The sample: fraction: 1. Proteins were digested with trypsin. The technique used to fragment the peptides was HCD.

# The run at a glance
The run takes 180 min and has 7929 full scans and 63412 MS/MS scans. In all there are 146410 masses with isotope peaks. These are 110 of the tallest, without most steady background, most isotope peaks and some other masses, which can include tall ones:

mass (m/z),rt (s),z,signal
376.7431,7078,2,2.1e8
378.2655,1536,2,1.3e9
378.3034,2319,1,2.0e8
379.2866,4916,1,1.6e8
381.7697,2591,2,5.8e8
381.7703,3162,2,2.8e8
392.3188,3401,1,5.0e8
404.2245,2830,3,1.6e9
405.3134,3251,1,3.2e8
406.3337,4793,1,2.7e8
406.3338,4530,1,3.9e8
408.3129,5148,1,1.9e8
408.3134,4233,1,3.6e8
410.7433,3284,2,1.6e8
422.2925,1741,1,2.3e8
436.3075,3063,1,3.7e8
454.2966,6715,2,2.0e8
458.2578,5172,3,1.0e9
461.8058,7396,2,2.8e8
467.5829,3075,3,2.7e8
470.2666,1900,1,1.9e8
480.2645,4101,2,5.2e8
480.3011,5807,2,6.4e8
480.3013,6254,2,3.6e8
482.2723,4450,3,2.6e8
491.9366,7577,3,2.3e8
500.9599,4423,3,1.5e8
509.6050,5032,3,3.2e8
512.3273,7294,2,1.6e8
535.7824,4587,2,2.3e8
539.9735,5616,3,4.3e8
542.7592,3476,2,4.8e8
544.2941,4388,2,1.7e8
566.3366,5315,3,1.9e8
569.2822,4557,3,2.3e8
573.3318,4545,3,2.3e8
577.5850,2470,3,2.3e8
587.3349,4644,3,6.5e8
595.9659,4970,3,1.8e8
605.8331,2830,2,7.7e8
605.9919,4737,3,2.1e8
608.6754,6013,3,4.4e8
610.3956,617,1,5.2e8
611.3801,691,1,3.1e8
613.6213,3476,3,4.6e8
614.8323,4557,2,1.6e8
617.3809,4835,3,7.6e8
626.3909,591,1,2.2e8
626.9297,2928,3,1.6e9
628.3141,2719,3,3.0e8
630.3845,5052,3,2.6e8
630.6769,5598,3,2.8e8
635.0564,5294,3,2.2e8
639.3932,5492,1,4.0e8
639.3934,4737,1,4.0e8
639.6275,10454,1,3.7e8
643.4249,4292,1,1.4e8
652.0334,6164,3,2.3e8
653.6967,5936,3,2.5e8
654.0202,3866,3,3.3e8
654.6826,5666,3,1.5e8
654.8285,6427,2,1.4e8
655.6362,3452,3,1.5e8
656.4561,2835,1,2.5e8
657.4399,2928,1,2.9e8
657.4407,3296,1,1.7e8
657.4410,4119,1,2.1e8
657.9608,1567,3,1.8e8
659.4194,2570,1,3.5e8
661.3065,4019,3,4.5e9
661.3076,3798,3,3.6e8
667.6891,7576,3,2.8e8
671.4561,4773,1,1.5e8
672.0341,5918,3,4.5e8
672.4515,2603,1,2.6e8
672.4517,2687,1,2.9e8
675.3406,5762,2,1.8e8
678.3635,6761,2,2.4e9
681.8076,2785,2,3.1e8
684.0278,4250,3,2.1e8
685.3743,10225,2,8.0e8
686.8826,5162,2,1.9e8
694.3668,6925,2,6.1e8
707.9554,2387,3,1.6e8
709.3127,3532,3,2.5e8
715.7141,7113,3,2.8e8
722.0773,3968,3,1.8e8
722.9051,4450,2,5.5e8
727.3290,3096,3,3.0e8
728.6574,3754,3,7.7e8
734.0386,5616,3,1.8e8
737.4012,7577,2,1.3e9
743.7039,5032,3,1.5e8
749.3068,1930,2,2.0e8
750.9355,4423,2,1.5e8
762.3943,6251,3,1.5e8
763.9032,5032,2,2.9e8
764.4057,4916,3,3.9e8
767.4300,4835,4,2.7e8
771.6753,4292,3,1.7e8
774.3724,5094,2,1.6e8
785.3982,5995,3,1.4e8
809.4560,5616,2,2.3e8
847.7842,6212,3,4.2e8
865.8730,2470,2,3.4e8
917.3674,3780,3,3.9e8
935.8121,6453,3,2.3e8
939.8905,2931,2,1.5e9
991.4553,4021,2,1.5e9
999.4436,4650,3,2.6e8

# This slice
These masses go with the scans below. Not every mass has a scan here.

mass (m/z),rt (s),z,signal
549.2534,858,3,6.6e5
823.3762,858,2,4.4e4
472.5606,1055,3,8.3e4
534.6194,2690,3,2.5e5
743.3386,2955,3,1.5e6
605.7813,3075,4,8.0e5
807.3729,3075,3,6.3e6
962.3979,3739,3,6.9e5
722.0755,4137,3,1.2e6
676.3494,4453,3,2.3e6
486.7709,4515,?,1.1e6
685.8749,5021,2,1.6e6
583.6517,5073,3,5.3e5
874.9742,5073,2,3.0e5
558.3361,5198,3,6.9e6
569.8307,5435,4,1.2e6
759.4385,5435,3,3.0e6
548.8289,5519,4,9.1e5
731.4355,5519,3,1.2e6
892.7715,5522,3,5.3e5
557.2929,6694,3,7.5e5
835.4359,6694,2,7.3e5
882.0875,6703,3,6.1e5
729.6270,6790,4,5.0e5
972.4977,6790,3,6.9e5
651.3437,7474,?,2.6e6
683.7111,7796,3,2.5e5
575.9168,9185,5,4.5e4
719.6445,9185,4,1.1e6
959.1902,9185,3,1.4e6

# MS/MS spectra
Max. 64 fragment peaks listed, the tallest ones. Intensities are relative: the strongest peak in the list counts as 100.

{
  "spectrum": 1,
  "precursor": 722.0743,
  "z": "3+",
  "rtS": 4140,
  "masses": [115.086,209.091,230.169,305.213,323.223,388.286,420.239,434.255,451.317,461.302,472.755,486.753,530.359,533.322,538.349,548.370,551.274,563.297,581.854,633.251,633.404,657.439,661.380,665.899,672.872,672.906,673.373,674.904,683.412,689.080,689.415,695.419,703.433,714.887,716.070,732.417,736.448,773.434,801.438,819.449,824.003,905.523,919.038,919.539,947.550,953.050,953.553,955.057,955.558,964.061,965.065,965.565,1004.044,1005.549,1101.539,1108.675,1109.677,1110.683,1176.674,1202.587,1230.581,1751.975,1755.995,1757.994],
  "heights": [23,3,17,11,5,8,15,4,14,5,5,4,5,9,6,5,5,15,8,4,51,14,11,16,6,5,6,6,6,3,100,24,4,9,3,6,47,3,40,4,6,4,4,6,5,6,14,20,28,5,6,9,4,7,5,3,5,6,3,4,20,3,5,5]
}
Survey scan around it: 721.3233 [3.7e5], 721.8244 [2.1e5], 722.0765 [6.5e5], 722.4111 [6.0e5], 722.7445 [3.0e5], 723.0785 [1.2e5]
Marked peaks: y1 = 451.317, y2 = 538.349, y4 = 736.448, y6 2+ = 633.404, b1 = 420.239, b2 = 533.322, b3 = 661.380, b4 = 732.417, b7 2+ = 714.887, y8-H3PO4 2+ = 703.433, y10-H3PO4 2+ = 824.003, b5-H3PO4 = 801.438, b7-H3PO4 2+ = 665.899, prec-H3PO4 3+ = 689.415, prec-H2O 3+ = 716.070, int PK[TMTpro] = 530.359, cleaved tag = 305.213
Assignment: [TMTpro]-DLQAS[Phospho]PK[TMTpro]PTSK[TMTpro]
Match confidence: 99%

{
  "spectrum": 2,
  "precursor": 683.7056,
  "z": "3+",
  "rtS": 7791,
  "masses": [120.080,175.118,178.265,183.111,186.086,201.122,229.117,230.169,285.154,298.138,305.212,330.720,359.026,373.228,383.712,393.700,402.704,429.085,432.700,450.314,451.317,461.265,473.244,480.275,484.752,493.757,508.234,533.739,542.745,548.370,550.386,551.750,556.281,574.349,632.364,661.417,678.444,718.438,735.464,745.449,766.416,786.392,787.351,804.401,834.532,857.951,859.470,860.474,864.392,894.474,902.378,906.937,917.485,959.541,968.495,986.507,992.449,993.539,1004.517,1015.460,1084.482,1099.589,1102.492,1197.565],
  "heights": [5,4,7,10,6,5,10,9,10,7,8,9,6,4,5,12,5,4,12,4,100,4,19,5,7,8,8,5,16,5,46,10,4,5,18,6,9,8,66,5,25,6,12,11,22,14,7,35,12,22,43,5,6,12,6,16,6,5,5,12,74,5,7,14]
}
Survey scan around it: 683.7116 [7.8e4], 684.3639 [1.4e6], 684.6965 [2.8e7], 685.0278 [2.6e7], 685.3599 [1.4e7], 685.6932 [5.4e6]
Marked peaks: y1 = 451.317, y2 = 550.386, y3 = 678.444, y4 = 735.464, y5 = 834.532, b4 = 787.351, b5 = 902.378, b6 = 1015.460, b7 = 1102.492, y3-NH3 = 661.417, y4-NH3 = 718.438, b2-H3PO4 = 461.265, b3-H3PO4 = 574.349, b5-H3PO4 = 804.401, b6-H3PO4 = 917.485, b7-H3PO4 = 1004.517, b7-H2O = 1084.482, b8-H2O = 1197.565, int LS-H2O = 183.111, int GQ = 186.086, int LS = 201.122, int LD = 229.117, int VGQ = 285.154, cleaved tag = 305.212
Assignment: [TMTpro]-SS[Phospho]LDDLSIVGQVK[TMTpro]
Match confidence: 60%
Other possibilities: [TMTpro]-S[Phospho]SLDDLSIVGQVK[TMTpro] - 35%

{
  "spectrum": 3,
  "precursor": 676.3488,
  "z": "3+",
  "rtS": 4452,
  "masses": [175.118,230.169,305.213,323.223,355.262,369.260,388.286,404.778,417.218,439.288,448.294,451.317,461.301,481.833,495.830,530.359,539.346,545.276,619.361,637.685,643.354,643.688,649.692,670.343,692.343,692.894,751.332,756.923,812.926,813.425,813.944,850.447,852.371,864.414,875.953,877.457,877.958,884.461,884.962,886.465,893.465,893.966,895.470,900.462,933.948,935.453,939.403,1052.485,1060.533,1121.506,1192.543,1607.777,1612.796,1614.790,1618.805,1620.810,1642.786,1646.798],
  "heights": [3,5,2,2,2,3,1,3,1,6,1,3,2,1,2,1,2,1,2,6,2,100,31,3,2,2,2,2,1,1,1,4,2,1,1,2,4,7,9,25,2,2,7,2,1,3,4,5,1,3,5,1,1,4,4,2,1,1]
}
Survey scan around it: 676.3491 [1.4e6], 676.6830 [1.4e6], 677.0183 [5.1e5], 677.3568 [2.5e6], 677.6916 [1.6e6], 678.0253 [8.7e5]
Marked peaks: y1 = 175.118, y3 = 417.218, y4 = 545.276, y5 = 692.343, y6 = 852.371, y7 = 939.403, y8 = 1052.485, b1 2+ = 369.260, b2 2+ = 404.778, y9-H3PO4 = 1121.506, y10-H3PO4 = 1192.543, b3-H3PO4 2+ = 439.288, b4-H3PO4 2+ = 495.830, b5-H3PO4 2+ = 539.346, b6-H3PO4 2+ = 619.361, b7-H3PO4 2+ = 692.894, b8-H3PO4 2+ = 756.923, b9-H3PO4 2+ = 813.944, prec-H3PO4 3+ = 643.688, prec-H2O 3+ = 670.343, cleaved tag = 305.213
Assignment: [TMTpro]-K[TMTpro]AS[Phospho]LSC[Carbamidomethyl]FQNQR
Match confidence: 99%

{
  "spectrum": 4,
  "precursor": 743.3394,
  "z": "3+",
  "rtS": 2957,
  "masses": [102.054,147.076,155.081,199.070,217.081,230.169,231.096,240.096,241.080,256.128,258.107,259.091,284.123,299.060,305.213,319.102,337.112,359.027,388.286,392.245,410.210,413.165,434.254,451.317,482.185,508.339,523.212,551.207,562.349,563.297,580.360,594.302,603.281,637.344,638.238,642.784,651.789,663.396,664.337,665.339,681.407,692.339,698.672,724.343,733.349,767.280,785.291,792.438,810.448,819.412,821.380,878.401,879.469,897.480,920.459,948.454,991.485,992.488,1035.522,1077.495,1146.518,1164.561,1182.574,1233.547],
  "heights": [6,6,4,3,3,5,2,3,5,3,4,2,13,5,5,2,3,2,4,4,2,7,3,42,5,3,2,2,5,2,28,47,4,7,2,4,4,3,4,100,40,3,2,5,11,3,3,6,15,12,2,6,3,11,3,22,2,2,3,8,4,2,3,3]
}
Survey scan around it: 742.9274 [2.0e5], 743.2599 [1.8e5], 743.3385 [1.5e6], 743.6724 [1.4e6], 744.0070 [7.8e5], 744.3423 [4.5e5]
Marked peaks: y1 = 451.317, y2 = 580.360, y3 = 681.407, y4 = 810.448, y5 = 897.480, b1 = 392.245, b3 = 594.302, b4 = 665.339, b6 = 819.412, b7 = 948.454, b8 = 1077.495, y2-H2O = 562.349, y3-H2O = 663.396, y4-H2O = 792.438, y5-H2O = 879.469, y8-H3PO4 = 1182.574, y11-H3PO4 2+ = 733.349, b9-H3PO4 = 1146.518, b10-H3PO4 = 1233.547, a4 = 637.344, a7 = 920.459, int PG = 155.081, int SE-H2O = 199.070, int SE = 217.081, int ET = 231.096, int EE-H2O = 241.080, int EE = 259.091, int DAP = 284.123, int PGEE = 413.165, E immonium = 102.054, cleaved tag = 305.213
Assignment: [TMTpro]-SSDAPGEES[Phospho]SSETEK[TMTpro]
Match confidence: 75%
Other possibilities: [TMTpro]-SSDAPGEESS[Phospho]SETEK[TMTpro] - 25%

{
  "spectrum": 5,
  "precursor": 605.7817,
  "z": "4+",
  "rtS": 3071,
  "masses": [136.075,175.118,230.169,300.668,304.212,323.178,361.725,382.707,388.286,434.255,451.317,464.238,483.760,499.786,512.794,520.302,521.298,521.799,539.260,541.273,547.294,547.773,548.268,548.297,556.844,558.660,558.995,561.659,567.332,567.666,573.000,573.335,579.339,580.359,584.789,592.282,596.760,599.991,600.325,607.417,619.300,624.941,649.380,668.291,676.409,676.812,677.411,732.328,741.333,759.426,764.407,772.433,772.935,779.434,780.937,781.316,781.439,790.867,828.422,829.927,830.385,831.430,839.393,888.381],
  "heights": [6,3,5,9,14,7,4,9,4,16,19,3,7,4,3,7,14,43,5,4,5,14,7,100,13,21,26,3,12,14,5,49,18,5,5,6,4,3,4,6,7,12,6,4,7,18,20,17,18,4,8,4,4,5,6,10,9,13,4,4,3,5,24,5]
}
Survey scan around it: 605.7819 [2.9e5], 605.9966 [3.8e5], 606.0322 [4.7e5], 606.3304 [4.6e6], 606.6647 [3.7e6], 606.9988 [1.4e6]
Marked peaks: y1 = 175.118, y2 = 607.417, y2 2+ = 304.212, y3 2+ = 361.725, y5 2+ = 483.760, y6 2+ = 541.273, y7 2+ = 584.789, y8 2+ = 668.291, y12 2+ = 888.381, y13 3+ = 624.941, b1 = 434.255, b2 = 548.297, y8-H3PO4 2+ = 619.300, y9-H3PO4 2+ = 676.812, y10-H3PO4 2+ = 741.333, y10-H2O 2+ = 781.316, y11-H3PO4 2+ = 790.867, y12-H3PO4 2+ = 839.393, a2 = 520.302
Assignment: [TMTpro]-ENPPVEDS[Phospho]SDEDDK[TMTpro]R
Match confidence: 90%
Other possibilities: [TMTpro]-ENPPVEDSS[Phospho]DEDDK[TMTpro]R - 5%

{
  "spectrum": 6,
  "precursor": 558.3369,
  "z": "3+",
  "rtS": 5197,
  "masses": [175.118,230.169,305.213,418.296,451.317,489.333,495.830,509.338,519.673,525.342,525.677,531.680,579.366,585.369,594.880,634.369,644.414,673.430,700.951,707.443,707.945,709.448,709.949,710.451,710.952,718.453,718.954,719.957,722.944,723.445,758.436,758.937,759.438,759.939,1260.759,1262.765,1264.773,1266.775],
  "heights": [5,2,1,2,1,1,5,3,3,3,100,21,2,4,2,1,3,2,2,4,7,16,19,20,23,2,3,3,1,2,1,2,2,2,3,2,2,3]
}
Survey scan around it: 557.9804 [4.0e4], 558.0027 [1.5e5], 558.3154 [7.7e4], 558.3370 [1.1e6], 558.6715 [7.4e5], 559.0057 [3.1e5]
Marked peaks: none made
Assignment: not identified

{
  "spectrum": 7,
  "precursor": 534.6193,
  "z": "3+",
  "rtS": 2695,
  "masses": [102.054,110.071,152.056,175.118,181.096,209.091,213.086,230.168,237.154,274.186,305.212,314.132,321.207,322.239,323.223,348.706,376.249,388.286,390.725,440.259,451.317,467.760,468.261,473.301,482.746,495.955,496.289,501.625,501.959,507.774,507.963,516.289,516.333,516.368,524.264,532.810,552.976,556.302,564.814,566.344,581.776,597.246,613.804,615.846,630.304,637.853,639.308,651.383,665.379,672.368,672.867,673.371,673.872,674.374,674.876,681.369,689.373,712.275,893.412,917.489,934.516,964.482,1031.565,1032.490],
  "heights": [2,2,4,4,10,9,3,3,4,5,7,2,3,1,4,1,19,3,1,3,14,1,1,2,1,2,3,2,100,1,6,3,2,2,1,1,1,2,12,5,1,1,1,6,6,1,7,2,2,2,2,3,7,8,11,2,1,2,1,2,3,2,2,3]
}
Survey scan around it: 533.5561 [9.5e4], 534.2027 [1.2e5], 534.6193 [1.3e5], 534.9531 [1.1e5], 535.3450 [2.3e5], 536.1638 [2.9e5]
Marked peaks: y1 = 175.118, y2 = 274.186, y9 = 1032.490, y11 2+ = 613.804, b1 = 376.249, b2 = 473.301, b8 2+ = 532.810, y4-H3PO4 = 440.259, y7-H3PO4 2+ = 390.725, y9-H3PO4 = 934.516, y9-H3PO4 2+ = 467.760, y10-H3PO4 = 1031.565, y10-H3PO4 2+ = 516.289, y11-H3PO4 2+ = 564.814, b10-H3PO4 2+ = 615.846, b11-H3PO4 2+ = 665.379, prec-H3PO4 3+ = 501.959, cleaved tag = 305.212, y9-H3PO4 2+ M+1 = 468.261
Assignment: [TMTpro]-APPPGPSRPS[Phospho]VR
Match confidence: 95%

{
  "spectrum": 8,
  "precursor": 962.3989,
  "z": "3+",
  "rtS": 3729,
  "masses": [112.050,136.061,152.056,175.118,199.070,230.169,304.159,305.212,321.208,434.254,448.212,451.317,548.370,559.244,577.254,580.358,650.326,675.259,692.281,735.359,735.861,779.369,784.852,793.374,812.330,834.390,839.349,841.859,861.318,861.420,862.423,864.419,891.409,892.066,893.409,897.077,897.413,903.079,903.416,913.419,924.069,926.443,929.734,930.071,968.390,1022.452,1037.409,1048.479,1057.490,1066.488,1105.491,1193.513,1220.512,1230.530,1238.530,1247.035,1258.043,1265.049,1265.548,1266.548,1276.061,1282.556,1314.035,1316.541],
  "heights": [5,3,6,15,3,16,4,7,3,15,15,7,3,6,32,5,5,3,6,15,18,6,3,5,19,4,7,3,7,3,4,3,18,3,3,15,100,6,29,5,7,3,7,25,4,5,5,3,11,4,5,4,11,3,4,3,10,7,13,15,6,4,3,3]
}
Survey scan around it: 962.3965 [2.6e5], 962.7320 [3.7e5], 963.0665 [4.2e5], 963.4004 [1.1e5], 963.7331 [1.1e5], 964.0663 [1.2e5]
Marked peaks: y1 = 175.118, y2 = 304.159, y4 = 448.212, y5 = 577.254, y6 = 692.281, y7 = 839.349, y8 = 968.390, y11 2+ = 841.859, b1 = 434.254, b3 = 650.326, b4 = 779.369, b5 = 893.409, b6 = 1022.452, y5-H2O = 559.244, y6-NH3 = 675.259, y9-H3PO4 = 1037.409, y10-H3PO4 2+ = 735.359, b7-H3PO4 = 1105.491, b8-H3PO4 = 1220.512, prec-H3PO4 3+ = 929.734, cleaved tag = 305.212, y10-H3PO4 2+ M+1 = 735.861
Assignment: [TMTpro]-ESEENET[Phospho]DK[TMTpro]S[Phospho]EFDEGSER
Match confidence: 99%

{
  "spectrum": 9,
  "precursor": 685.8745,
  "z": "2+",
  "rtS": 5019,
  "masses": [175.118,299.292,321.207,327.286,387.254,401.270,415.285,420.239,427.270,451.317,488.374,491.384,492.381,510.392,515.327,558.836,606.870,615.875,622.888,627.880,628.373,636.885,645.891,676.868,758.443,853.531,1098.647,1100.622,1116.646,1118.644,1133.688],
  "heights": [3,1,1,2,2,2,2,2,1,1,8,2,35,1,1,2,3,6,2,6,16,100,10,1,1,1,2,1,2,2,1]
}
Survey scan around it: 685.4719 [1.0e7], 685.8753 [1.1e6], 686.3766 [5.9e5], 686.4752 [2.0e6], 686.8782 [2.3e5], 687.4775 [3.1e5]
Marked peaks: y1 = 175.118, y4 = 515.327, b1 = 420.239, y7-H3PO4 = 853.531, y7-H3PO4 2+ = 427.270, b4-H3PO4 = 758.443, b7-H3PO4 = 1098.647, prec-H3PO4 2+ = 636.885, prec-H2O 2+ = 676.868
Assignment: [TMTpro]-DRLS[Phospho]QVLR
Match confidence: 40%

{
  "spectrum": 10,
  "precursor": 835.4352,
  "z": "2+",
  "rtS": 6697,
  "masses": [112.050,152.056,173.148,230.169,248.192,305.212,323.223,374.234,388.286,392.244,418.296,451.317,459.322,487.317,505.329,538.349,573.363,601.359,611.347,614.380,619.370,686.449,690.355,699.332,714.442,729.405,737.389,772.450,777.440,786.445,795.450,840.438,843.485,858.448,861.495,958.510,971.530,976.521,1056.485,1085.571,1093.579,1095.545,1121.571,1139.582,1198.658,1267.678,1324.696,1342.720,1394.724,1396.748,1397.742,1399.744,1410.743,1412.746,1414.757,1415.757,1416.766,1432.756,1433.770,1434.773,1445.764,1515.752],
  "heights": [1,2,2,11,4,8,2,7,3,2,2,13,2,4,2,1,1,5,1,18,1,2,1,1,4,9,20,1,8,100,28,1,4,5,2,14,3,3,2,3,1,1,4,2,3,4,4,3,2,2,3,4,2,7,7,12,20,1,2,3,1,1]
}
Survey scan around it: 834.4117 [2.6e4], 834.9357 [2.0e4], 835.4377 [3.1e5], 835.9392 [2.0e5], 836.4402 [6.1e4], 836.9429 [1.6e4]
Marked peaks: y1 = 451.317, y2 = 614.380, y3 = 729.405, y4 = 858.448, y5 = 971.530, y6 = 1085.571, y7 = 1198.658, b3 = 699.332, b6 = 1056.485, y4-H2O = 840.438, b2-H3PO4 = 487.317, b3-H3PO4 = 601.359, b4-H3PO4 = 714.442, b5-H3PO4 = 843.485, b6-H3PO4 = 958.510, b7-H3PO4 = 1121.571, prec-H3PO4 2+ = 786.445, cleaved tag = 305.212
Assignment: [TMTpro]-S[Phospho]LNLEDYK[TMTpro]
Match confidence: 98%

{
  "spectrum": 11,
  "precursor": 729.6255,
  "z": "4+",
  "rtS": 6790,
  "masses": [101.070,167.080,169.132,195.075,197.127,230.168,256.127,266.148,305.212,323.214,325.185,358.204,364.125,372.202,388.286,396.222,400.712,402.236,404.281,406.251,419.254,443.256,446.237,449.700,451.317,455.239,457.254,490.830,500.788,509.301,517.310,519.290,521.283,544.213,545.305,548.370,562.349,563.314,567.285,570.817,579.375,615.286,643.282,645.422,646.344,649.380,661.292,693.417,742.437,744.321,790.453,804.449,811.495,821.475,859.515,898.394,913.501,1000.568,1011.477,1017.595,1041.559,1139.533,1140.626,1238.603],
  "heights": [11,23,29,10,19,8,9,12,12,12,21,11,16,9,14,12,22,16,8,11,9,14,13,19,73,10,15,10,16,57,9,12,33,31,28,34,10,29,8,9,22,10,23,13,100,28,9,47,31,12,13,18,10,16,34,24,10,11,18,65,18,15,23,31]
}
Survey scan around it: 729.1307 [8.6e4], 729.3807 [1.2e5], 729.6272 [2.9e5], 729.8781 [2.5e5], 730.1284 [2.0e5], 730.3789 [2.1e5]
Marked peaks: y1 = 451.317, y2 = 579.375, y3 = 693.417, y4 = 821.475, y6 = 1017.595, y6 2+ = 509.301, b1 = 419.254, b4 = 744.321, b6 = 898.394, b7 = 1011.477, b8 = 1139.533, b9 = 1238.603, y2-NH3 = 562.349, y4-NH3 = 804.449, y6-NH3 = 1000.568, y6-NH3 2+ = 500.788, y12-H3PO4 2+ = 790.453, b4-H3PO4 = 646.344, b7-H3PO4 = 913.501, b8-H3PO4 = 1041.559, b9-H3PO4 = 1140.626, int VP-CO = 169.132, int VP = 197.127, int QVP = 325.185, int PVS[Phospho] = 364.125, int PGLQ = 396.222, int PVQNQ = 567.285, int PVS[Phospho]PTV = 661.292, Q immonium = 101.070, cleaved tag = 305.212
Assignment: [TMTpro]-NSGT[Phospho]PGLQVPVS[Phospho]PTVPVQNQK[TMTpro]
Match confidence: 55%
Other possibilities: [TMTpro]-NS[Phospho]GTPGLQVPVS[Phospho]PTVPVQNQK[TMTpro] - 35%

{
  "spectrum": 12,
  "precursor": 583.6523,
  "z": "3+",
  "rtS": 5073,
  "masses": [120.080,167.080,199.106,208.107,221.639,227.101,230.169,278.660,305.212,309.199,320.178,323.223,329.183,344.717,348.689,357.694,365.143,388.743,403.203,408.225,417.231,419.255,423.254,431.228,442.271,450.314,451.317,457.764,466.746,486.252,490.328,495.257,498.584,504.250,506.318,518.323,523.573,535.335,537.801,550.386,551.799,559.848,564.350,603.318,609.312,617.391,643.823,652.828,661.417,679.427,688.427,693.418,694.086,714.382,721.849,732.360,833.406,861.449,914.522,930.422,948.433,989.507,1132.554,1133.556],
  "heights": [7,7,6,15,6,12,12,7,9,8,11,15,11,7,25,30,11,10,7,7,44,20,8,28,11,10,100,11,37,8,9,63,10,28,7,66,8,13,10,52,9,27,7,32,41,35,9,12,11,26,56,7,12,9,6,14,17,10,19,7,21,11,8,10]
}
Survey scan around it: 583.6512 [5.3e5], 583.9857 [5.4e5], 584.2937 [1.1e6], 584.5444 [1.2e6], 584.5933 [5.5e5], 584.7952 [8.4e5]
Marked peaks: y3 = 403.203, y4 = 504.250, y5 = 603.318, y6 = 732.360, y7 = 833.406, y8 = 948.433, y10 = 1132.554, b1 = 419.255, b2 = 518.323, b3 = 617.391, b4 = 688.427, y8-H2O = 930.422, a2 = 490.328, cleaved tag = 305.212, y10 M+1 = 1133.556
Assignment: [TMTpro]-NVVALDTEVTNNR
Match confidence: 99%

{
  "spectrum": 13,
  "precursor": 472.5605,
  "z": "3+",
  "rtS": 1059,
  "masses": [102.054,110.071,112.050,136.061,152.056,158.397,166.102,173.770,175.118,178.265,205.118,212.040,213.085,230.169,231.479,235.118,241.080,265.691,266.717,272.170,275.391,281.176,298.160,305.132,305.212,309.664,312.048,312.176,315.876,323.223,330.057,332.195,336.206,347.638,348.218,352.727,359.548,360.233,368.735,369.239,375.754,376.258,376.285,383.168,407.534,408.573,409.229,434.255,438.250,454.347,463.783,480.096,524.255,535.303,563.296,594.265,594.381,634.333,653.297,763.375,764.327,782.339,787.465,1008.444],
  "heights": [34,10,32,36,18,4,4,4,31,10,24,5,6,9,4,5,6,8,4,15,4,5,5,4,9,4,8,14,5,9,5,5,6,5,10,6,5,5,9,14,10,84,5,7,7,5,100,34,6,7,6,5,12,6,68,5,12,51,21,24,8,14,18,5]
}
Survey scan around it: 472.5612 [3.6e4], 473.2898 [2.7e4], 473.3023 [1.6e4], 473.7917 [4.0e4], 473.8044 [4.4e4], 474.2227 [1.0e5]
Marked peaks: y1 = 175.118, y2 = 312.176, y3 = 409.229, y3 2+ = 205.118, y4 = 524.255, y5 = 653.297, y6 = 782.339, b1 = 434.255, b2 = 563.296, b3 = 634.333, b4 = 763.375, y6-H2O = 764.327, a2 = 535.303, int DP = 213.085, int PH = 235.118, E immonium = 102.054, H immonium = 110.071, cleaved tag = 305.212
Assignment: [TMTpro]-EEAEEDPHR
Match confidence: 99%

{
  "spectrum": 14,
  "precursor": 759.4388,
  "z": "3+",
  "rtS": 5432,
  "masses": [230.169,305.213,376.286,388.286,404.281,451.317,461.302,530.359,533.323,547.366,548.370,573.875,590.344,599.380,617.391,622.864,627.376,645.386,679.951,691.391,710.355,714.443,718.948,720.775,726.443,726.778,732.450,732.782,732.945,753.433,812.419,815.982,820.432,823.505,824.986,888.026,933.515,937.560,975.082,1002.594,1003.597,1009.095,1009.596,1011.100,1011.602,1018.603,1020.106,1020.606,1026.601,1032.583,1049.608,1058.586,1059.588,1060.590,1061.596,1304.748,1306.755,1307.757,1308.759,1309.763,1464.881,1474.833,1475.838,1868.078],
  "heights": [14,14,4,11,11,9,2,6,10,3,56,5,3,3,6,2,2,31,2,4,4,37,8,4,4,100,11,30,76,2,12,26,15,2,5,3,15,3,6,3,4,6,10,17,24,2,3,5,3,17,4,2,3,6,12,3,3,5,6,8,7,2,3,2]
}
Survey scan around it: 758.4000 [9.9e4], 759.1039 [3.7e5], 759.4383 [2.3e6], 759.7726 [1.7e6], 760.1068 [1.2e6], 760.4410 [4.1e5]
Marked peaks: y1 = 451.317, y2 = 548.370, y4 = 812.419, y5 2+ = 622.864, b1 = 404.281, b2 = 533.323, b3 = 590.344, b4 = 691.391, b5 = 820.432, b6 = 933.515, b7 = 1032.583, b8 = 1464.881, b8 2+ = 732.945, y2-H2O = 530.359, y3-H3PO4 = 617.391, y4-H3PO4 = 714.443, y5-H3PO4 2+ = 573.875, y7-H3PO4 2+ = 679.951, y10-H3PO4 2+ = 823.505, y11-H3PO4 2+ = 888.026, b10-H3PO4 2+ = 815.982, a1 = 376.286, prec-H3PO4 3+ = 726.778, prec-H2O 3+ = 753.433, cleaved tag = 305.213
Assignment: [TMTpro]-VEGTEIVK[TMTpro]PS[Phospho]PK[TMTpro]
Match confidence: 99%

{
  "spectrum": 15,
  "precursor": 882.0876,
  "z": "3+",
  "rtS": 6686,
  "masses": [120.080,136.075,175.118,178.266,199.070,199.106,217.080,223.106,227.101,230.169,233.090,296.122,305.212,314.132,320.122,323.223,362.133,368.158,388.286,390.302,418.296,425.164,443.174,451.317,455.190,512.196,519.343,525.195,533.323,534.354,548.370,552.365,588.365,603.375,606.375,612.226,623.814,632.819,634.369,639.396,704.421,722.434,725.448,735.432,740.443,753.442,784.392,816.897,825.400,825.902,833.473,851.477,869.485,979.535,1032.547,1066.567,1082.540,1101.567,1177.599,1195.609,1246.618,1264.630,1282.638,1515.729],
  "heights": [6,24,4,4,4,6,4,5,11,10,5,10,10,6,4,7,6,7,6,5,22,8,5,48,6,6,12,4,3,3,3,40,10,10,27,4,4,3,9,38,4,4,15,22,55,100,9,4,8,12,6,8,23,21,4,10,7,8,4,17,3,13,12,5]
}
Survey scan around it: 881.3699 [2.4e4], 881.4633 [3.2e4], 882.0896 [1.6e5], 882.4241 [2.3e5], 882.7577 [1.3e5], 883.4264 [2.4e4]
Marked peaks: y1 = 451.317, y2 = 552.365, y3 = 639.396, y4 = 740.443, y5 = 869.485, y6 = 1032.547, b1 = 418.296, b2 = 519.343, b3 = 606.375, b4 = 753.442, b6 = 979.535, b7 = 1066.567, b8 = 1195.609, b9 = 1282.638, y2-H2O = 534.354, y4-H2O = 722.434, y5-H2O = 851.477, y7-H3PO4 = 1101.567, y8-H3PO4 2+ = 632.819, b3-H2O = 588.365, b4-H2O = 735.432, b8-H2O = 1177.599, b9-H2O = 1264.630, a1 = 390.302, a4 = 725.448, int ES-H2O = 199.070, int PE-CO = 199.106, int ES = 217.080, int PE = 227.101, int PES-H2O = 296.122, int PES = 314.132, int PESE = 443.174, F immonium = 120.080, Y immonium = 136.075, cleaved tag = 305.212
Assignment: [TMTpro]-ITSFPESESYS[Phospho]YETSTK[TMTpro]
Match confidence: 90%
Other possibilities: [TMTpro]-ITSFPESES[Phospho]YSYETSTK[TMTpro] - 10%

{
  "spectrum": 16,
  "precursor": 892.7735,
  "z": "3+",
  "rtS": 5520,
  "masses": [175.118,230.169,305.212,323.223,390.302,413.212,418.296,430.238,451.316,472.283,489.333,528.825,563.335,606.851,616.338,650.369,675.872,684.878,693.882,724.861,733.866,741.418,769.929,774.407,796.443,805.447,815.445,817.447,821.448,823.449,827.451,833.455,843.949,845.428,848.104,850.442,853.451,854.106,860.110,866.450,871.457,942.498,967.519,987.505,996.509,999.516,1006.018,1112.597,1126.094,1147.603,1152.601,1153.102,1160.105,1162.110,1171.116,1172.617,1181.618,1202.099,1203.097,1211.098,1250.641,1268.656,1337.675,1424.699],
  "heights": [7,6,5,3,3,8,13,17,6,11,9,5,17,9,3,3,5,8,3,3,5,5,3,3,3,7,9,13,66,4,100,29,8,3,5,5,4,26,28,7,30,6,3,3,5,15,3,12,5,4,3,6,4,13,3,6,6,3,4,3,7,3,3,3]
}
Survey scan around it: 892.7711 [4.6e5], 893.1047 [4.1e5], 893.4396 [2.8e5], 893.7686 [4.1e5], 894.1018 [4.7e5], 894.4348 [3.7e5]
Marked peaks: y1 = 175.118, y4 = 430.238, y6 = 616.338, y8 = 774.407, y9 = 871.457, y10 = 942.498, y11 = 999.516, y12 = 1112.597, b1 = 418.296, b2 = 489.333, b6 2+ = 472.283, b7 2+ = 528.825, y4-NH3 = 413.212, y9-H2O = 853.451, y13-H3PO4 = 1181.618, y14-H3PO4 = 1268.656, b8-H3PO4 2+ = 563.335, b9-H3PO4 2+ = 606.851, b10-H3PO4 2+ = 650.369, b11-H3PO4 2+ = 733.866, a1 = 390.302, prec-H3PO4 3+ = 860.110, cleaved tag = 305.212
Assignment: [TMTpro]-LAPSNRLS[Phospho]SSS[Phospho]LGAPSASVPASR
Match confidence: 90%
Other possibilities: [TMTpro]-LAPSNRLSS[Phospho]SS[Phospho]LGAPSASVPASR - 5%

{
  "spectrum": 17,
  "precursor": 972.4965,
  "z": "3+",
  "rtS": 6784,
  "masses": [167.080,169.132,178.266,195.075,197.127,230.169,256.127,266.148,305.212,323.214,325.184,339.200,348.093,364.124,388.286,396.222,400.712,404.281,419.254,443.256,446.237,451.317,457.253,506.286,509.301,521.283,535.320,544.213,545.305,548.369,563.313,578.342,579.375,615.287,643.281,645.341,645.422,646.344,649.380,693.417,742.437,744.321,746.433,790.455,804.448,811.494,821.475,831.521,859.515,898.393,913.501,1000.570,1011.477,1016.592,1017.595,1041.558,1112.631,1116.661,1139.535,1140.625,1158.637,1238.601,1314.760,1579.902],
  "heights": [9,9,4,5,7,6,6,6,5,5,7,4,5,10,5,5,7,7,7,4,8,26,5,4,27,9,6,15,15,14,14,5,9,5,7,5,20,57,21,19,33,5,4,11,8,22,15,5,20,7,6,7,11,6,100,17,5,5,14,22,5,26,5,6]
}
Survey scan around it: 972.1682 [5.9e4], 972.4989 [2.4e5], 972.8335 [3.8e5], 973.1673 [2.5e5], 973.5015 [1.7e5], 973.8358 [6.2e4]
Marked peaks: y1 = 451.317, y2 = 579.375, y3 = 693.417, y4 = 821.475, y6 = 1017.595, y6 2+ = 509.301, y7 = 1116.661, y9 = 1314.760, b1 = 419.254, b2 = 506.286, b3 = 563.313, b4 = 744.321, b6 = 898.393, b7 = 1011.477, b8 = 1139.535, b9 = 1238.601, y4-NH3 = 804.448, y6-NH3 = 1000.570, y12-H3PO4 = 1579.902, y12-H3PO4 2+ = 790.455, b4-H3PO4 = 646.344, b7-H3PO4 = 913.501, b8-H3PO4 = 1041.558, b9-H3PO4 = 1140.625, int VP-CO = 169.132, int VP = 197.127, int QVP = 325.184, int PVS[Phospho] = 364.124, int PGLQ = 396.222, cleaved tag = 305.212
Assignment: [TMTpro]-NSGT[Phospho]PGLQVPVS[Phospho]PTVPVQNQK[TMTpro]
Match confidence: 95%

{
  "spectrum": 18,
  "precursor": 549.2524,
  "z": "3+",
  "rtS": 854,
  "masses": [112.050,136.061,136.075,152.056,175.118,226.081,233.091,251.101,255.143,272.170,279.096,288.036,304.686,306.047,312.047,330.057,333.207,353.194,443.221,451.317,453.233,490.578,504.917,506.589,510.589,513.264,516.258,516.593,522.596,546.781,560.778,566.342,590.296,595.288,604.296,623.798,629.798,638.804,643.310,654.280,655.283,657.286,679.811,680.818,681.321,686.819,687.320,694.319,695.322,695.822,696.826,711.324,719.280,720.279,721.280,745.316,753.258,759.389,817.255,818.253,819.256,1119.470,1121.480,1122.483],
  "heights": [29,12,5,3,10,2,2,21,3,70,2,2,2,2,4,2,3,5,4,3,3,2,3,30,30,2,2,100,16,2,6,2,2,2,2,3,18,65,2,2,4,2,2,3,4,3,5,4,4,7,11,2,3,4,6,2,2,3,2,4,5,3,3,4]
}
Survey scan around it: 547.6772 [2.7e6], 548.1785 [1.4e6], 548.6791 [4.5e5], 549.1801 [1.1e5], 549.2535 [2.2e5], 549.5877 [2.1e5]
Marked peaks: y1 = 175.118, y2 = 272.170, b3 2+ = 353.194, b5 2+ = 453.233, b7 2+ = 560.778, b8 2+ = 604.296, y2-NH3 = 255.143, y6-H3PO4 = 643.310, b4-NH3 = 759.389, b8-H2O 2+ = 595.288, b9-H3PO4 2+ = 638.804, prec-H3PO4 3+ = 516.593
Assignment: [TMTpro]-ERDAEQSSS[Phospho]PR
Match confidence: 95%

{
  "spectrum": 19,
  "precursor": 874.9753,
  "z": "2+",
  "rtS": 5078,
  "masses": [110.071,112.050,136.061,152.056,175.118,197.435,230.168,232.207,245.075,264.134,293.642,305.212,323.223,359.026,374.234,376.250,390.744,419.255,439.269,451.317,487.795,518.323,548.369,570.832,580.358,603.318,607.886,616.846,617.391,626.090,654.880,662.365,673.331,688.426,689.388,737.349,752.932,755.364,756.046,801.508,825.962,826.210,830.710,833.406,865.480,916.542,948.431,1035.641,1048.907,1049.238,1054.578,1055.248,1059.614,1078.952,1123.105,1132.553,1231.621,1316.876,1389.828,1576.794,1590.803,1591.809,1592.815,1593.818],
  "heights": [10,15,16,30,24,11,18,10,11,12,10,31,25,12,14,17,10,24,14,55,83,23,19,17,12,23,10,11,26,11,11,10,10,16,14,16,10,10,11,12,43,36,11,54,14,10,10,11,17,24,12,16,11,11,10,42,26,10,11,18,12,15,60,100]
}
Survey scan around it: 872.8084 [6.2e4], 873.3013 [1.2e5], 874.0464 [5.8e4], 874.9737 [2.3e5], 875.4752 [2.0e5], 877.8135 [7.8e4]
The same neutral mass as scan 12, in a different charge state and at about the same time. The peaks in common include scan 12's b1, b2, b3, b4, y5, y7, y8 and y10.
Marked peaks: y1 = 175.118, y5 = 603.318, y7 = 833.406, y8 = 948.431, y10 = 1132.553, y11 = 1231.621, b1 = 419.255, b2 = 518.323, b3 = 617.391, b4 = 688.426, b5 = 801.508, b6 = 916.542, cleaved tag = 305.212
Assignment: [TMTpro]-NVVALDTEVTNNR
Match confidence: 99%

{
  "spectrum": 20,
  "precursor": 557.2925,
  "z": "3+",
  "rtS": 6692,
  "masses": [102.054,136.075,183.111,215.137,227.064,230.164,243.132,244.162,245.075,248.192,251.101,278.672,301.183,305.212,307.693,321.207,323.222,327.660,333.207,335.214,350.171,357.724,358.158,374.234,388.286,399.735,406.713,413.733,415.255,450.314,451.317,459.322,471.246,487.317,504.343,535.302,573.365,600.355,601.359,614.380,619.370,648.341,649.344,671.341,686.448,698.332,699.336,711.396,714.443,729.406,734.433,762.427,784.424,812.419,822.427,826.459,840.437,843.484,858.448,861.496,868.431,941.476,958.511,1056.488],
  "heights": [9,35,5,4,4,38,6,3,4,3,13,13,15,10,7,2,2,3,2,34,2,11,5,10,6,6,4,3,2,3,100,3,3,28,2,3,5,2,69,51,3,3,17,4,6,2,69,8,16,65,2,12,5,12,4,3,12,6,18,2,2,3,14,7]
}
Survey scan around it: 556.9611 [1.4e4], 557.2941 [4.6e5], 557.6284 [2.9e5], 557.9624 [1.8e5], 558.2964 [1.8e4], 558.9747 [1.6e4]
Same neutral mass as scan 10, at another charge and at about the same time. The peaks in common include that scan's b3, b6, y1, y2, y3 and y4.
Marked peaks: y1 = 451.317, y2 = 614.380, y2 2+ = 307.693, y3 = 729.406, y4 = 858.448, b3 = 699.336, b4 = 812.419, b6 = 1056.488, y3-H2O = 711.396, y4-H2O = 840.437, b2-H3PO4 = 487.317, b3-H3PO4 = 601.359, b4-H3PO4 = 714.443, b5-H3PO4 = 843.484, b6-H3PO4 = 958.511, a3 = 671.341, a4 = 784.424, int LE-CO = 215.137, int ED-H2O = 227.064, int LE = 243.132, int ED = 245.075, int LED = 358.158, E immonium = 102.054, Y immonium = 136.075, cleaved tag = 305.212
Assignment: [TMTpro]-S[Phospho]LNLEDYK[TMTpro]
Match confidence: 99%

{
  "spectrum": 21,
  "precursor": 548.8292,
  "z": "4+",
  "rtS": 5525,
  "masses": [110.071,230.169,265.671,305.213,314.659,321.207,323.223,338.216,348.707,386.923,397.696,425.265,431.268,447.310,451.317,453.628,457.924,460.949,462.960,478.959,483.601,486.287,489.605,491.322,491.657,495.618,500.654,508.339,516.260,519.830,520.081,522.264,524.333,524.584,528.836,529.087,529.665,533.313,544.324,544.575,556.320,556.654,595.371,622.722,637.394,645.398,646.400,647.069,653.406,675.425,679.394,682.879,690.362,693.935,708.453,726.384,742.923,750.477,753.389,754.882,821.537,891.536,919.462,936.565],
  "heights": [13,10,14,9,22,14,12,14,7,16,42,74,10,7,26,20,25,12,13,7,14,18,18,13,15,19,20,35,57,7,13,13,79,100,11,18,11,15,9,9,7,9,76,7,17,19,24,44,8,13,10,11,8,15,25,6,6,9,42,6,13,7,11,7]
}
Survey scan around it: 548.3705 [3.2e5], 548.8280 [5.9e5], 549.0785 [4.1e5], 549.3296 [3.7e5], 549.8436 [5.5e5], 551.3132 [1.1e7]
Marked peaks: y1 = 451.317, y2 = 508.339, y3 = 595.371, y4 = 708.453, y5 = 821.537, y6 = 936.565, b2 2+ = 447.310, b6 3+ = 457.924, b7 2+ = 742.923, b7 3+ = 495.618, b8 3+ = 533.313, b6-H3PO4 2+ = 637.394, b7-H3PO4 2+ = 693.935, b8-H3PO4 2+ = 750.477, prec-H3PO4 4+ = 524.333, prec-H2O 4+ = 544.324, prec-NH3 4+ = 544.575, cleaved tag = 305.213, prec-H3PO4 4+ M+1 = 524.584
Assignment: [TMTpro]-K[TMTpro]RPVS[Phospho]DLLSGK[TMTpro]
Match confidence: 95%

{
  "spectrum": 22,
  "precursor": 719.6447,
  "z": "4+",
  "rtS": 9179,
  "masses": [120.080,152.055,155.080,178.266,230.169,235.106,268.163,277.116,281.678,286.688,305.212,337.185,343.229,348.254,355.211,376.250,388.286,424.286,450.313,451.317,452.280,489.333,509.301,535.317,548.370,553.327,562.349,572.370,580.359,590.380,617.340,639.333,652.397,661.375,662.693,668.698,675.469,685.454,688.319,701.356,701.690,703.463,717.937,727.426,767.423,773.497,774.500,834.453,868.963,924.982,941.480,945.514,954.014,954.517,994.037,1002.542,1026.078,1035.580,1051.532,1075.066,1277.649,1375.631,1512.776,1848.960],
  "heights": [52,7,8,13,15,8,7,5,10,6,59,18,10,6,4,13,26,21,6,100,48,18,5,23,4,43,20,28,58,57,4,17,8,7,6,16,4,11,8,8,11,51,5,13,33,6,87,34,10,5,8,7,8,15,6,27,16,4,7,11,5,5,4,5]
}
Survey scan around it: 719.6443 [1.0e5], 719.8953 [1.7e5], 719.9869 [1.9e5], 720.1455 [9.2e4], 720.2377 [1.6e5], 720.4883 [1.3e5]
Marked peaks: y1 = 451.317, y2 = 580.359, y3 = 727.426, y12 2+ = 834.453, y16 2+ = 1051.532, y16 3+ = 701.356, b1 = 376.250, b2 = 489.333, b3 = 590.380, b4 = 703.463, b5 = 774.500, b18 2+ = 1075.066, y2-H2O = 562.349, y2-H2O 2+ = 281.678, y3-H2O 2+ = 355.211, y13-H3PO4 2+ = 868.963, y15-H3PO4 2+ = 954.014, y16-H3PO4 2+ = 1002.542, b3-H2O = 572.370, b4-H2O = 685.454, b12-H3PO4 2+ = 717.937, b18-H3PO4 2+ = 1026.078, a1 = 348.254, a4 = 675.469, int PG = 155.080, int PGL = 268.163, int FE = 277.116, F immonium = 120.080, cleaved tag = 305.212, y16 3+ M+1 = 701.690, y15-H3PO4 2+ M+1 = 954.517
Assignment: [TMTpro]-ALTLAPGLS[Phospho]PARPLFGSDFEK[TMTpro]
Match confidence: 98%

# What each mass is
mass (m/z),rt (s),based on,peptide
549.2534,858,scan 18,[TMTpro]-ERDAEQSSS[Phospho]PR
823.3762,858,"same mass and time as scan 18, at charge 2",[TMTpro]-ERDAEQSSS[Phospho]PR
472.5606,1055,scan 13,[TMTpro]-EEAEEDPHR
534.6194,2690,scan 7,[TMTpro]-APPPGPSRPS[Phospho]VR
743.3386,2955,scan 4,[TMTpro]-SSDAPGEES[Phospho]SSETEK[TMTpro] (site uncertain)
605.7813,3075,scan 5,[TMTpro]-ENPPVEDS[Phospho]SDEDDK[TMTpro]R (site uncertain)
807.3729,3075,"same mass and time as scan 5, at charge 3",[TMTpro]-ENPPVEDS[Phospho]SDEDDK[TMTpro]R (site uncertain)
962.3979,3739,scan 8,[TMTpro]-ESEENET[Phospho]DK[TMTpro]S[Phospho]EFDEGSER
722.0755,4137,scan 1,[TMTpro]-DLQAS[Phospho]PK[TMTpro]PTSK[TMTpro]
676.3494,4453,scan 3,[TMTpro]-K[TMTpro]AS[Phospho]LSC[Carbamidomethyl]FQNQR
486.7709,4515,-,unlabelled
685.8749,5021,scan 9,[TMTpro]-DRLS[Phospho]QVLR (only a guess)
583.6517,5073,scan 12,[TMTpro]-NVVALDTEVTNNR
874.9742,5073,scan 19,[TMTpro]-NVVALDTEVTNNR
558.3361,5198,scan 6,unlabelled
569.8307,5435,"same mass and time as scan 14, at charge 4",[TMTpro]-VEGTEIVK[TMTpro]PS[Phospho]PK[TMTpro]
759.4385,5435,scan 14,[TMTpro]-VEGTEIVK[TMTpro]PS[Phospho]PK[TMTpro]
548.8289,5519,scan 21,[TMTpro]-K[TMTpro]RPVS[Phospho]DLLSGK[TMTpro]
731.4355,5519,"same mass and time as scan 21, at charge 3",[TMTpro]-K[TMTpro]RPVS[Phospho]DLLSGK[TMTpro]
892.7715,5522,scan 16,[TMTpro]-LAPSNRLS[Phospho]SSS[Phospho]LGAPSASVPASR (site uncertain)
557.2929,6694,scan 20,[TMTpro]-S[Phospho]LNLEDYK[TMTpro]
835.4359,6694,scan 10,[TMTpro]-S[Phospho]LNLEDYK[TMTpro]
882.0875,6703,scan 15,[TMTpro]-ITSFPESESYS[Phospho]YETSTK[TMTpro] (site uncertain)
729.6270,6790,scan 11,[TMTpro]-NSGT[Phospho]PGLQVPVS[Phospho]PTVPVQNQK[TMTpro] (site uncertain)
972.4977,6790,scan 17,[TMTpro]-NSGT[Phospho]PGLQVPVS[Phospho]PTVPVQNQK[TMTpro]
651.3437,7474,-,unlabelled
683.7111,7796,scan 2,[TMTpro]-SS[Phospho]LDDLSIVGQVK[TMTpro] (site uncertain)
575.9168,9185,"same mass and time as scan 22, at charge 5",[TMTpro]-ALTLAPGLS[Phospho]PARPLFGSDFEK[TMTpro]
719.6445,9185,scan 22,[TMTpro]-ALTLAPGLS[Phospho]PARPLFGSDFEK[TMTpro]
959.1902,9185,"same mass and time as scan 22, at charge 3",[TMTpro]-ALTLAPGLS[Phospho]PARPLFGSDFEK[TMTpro]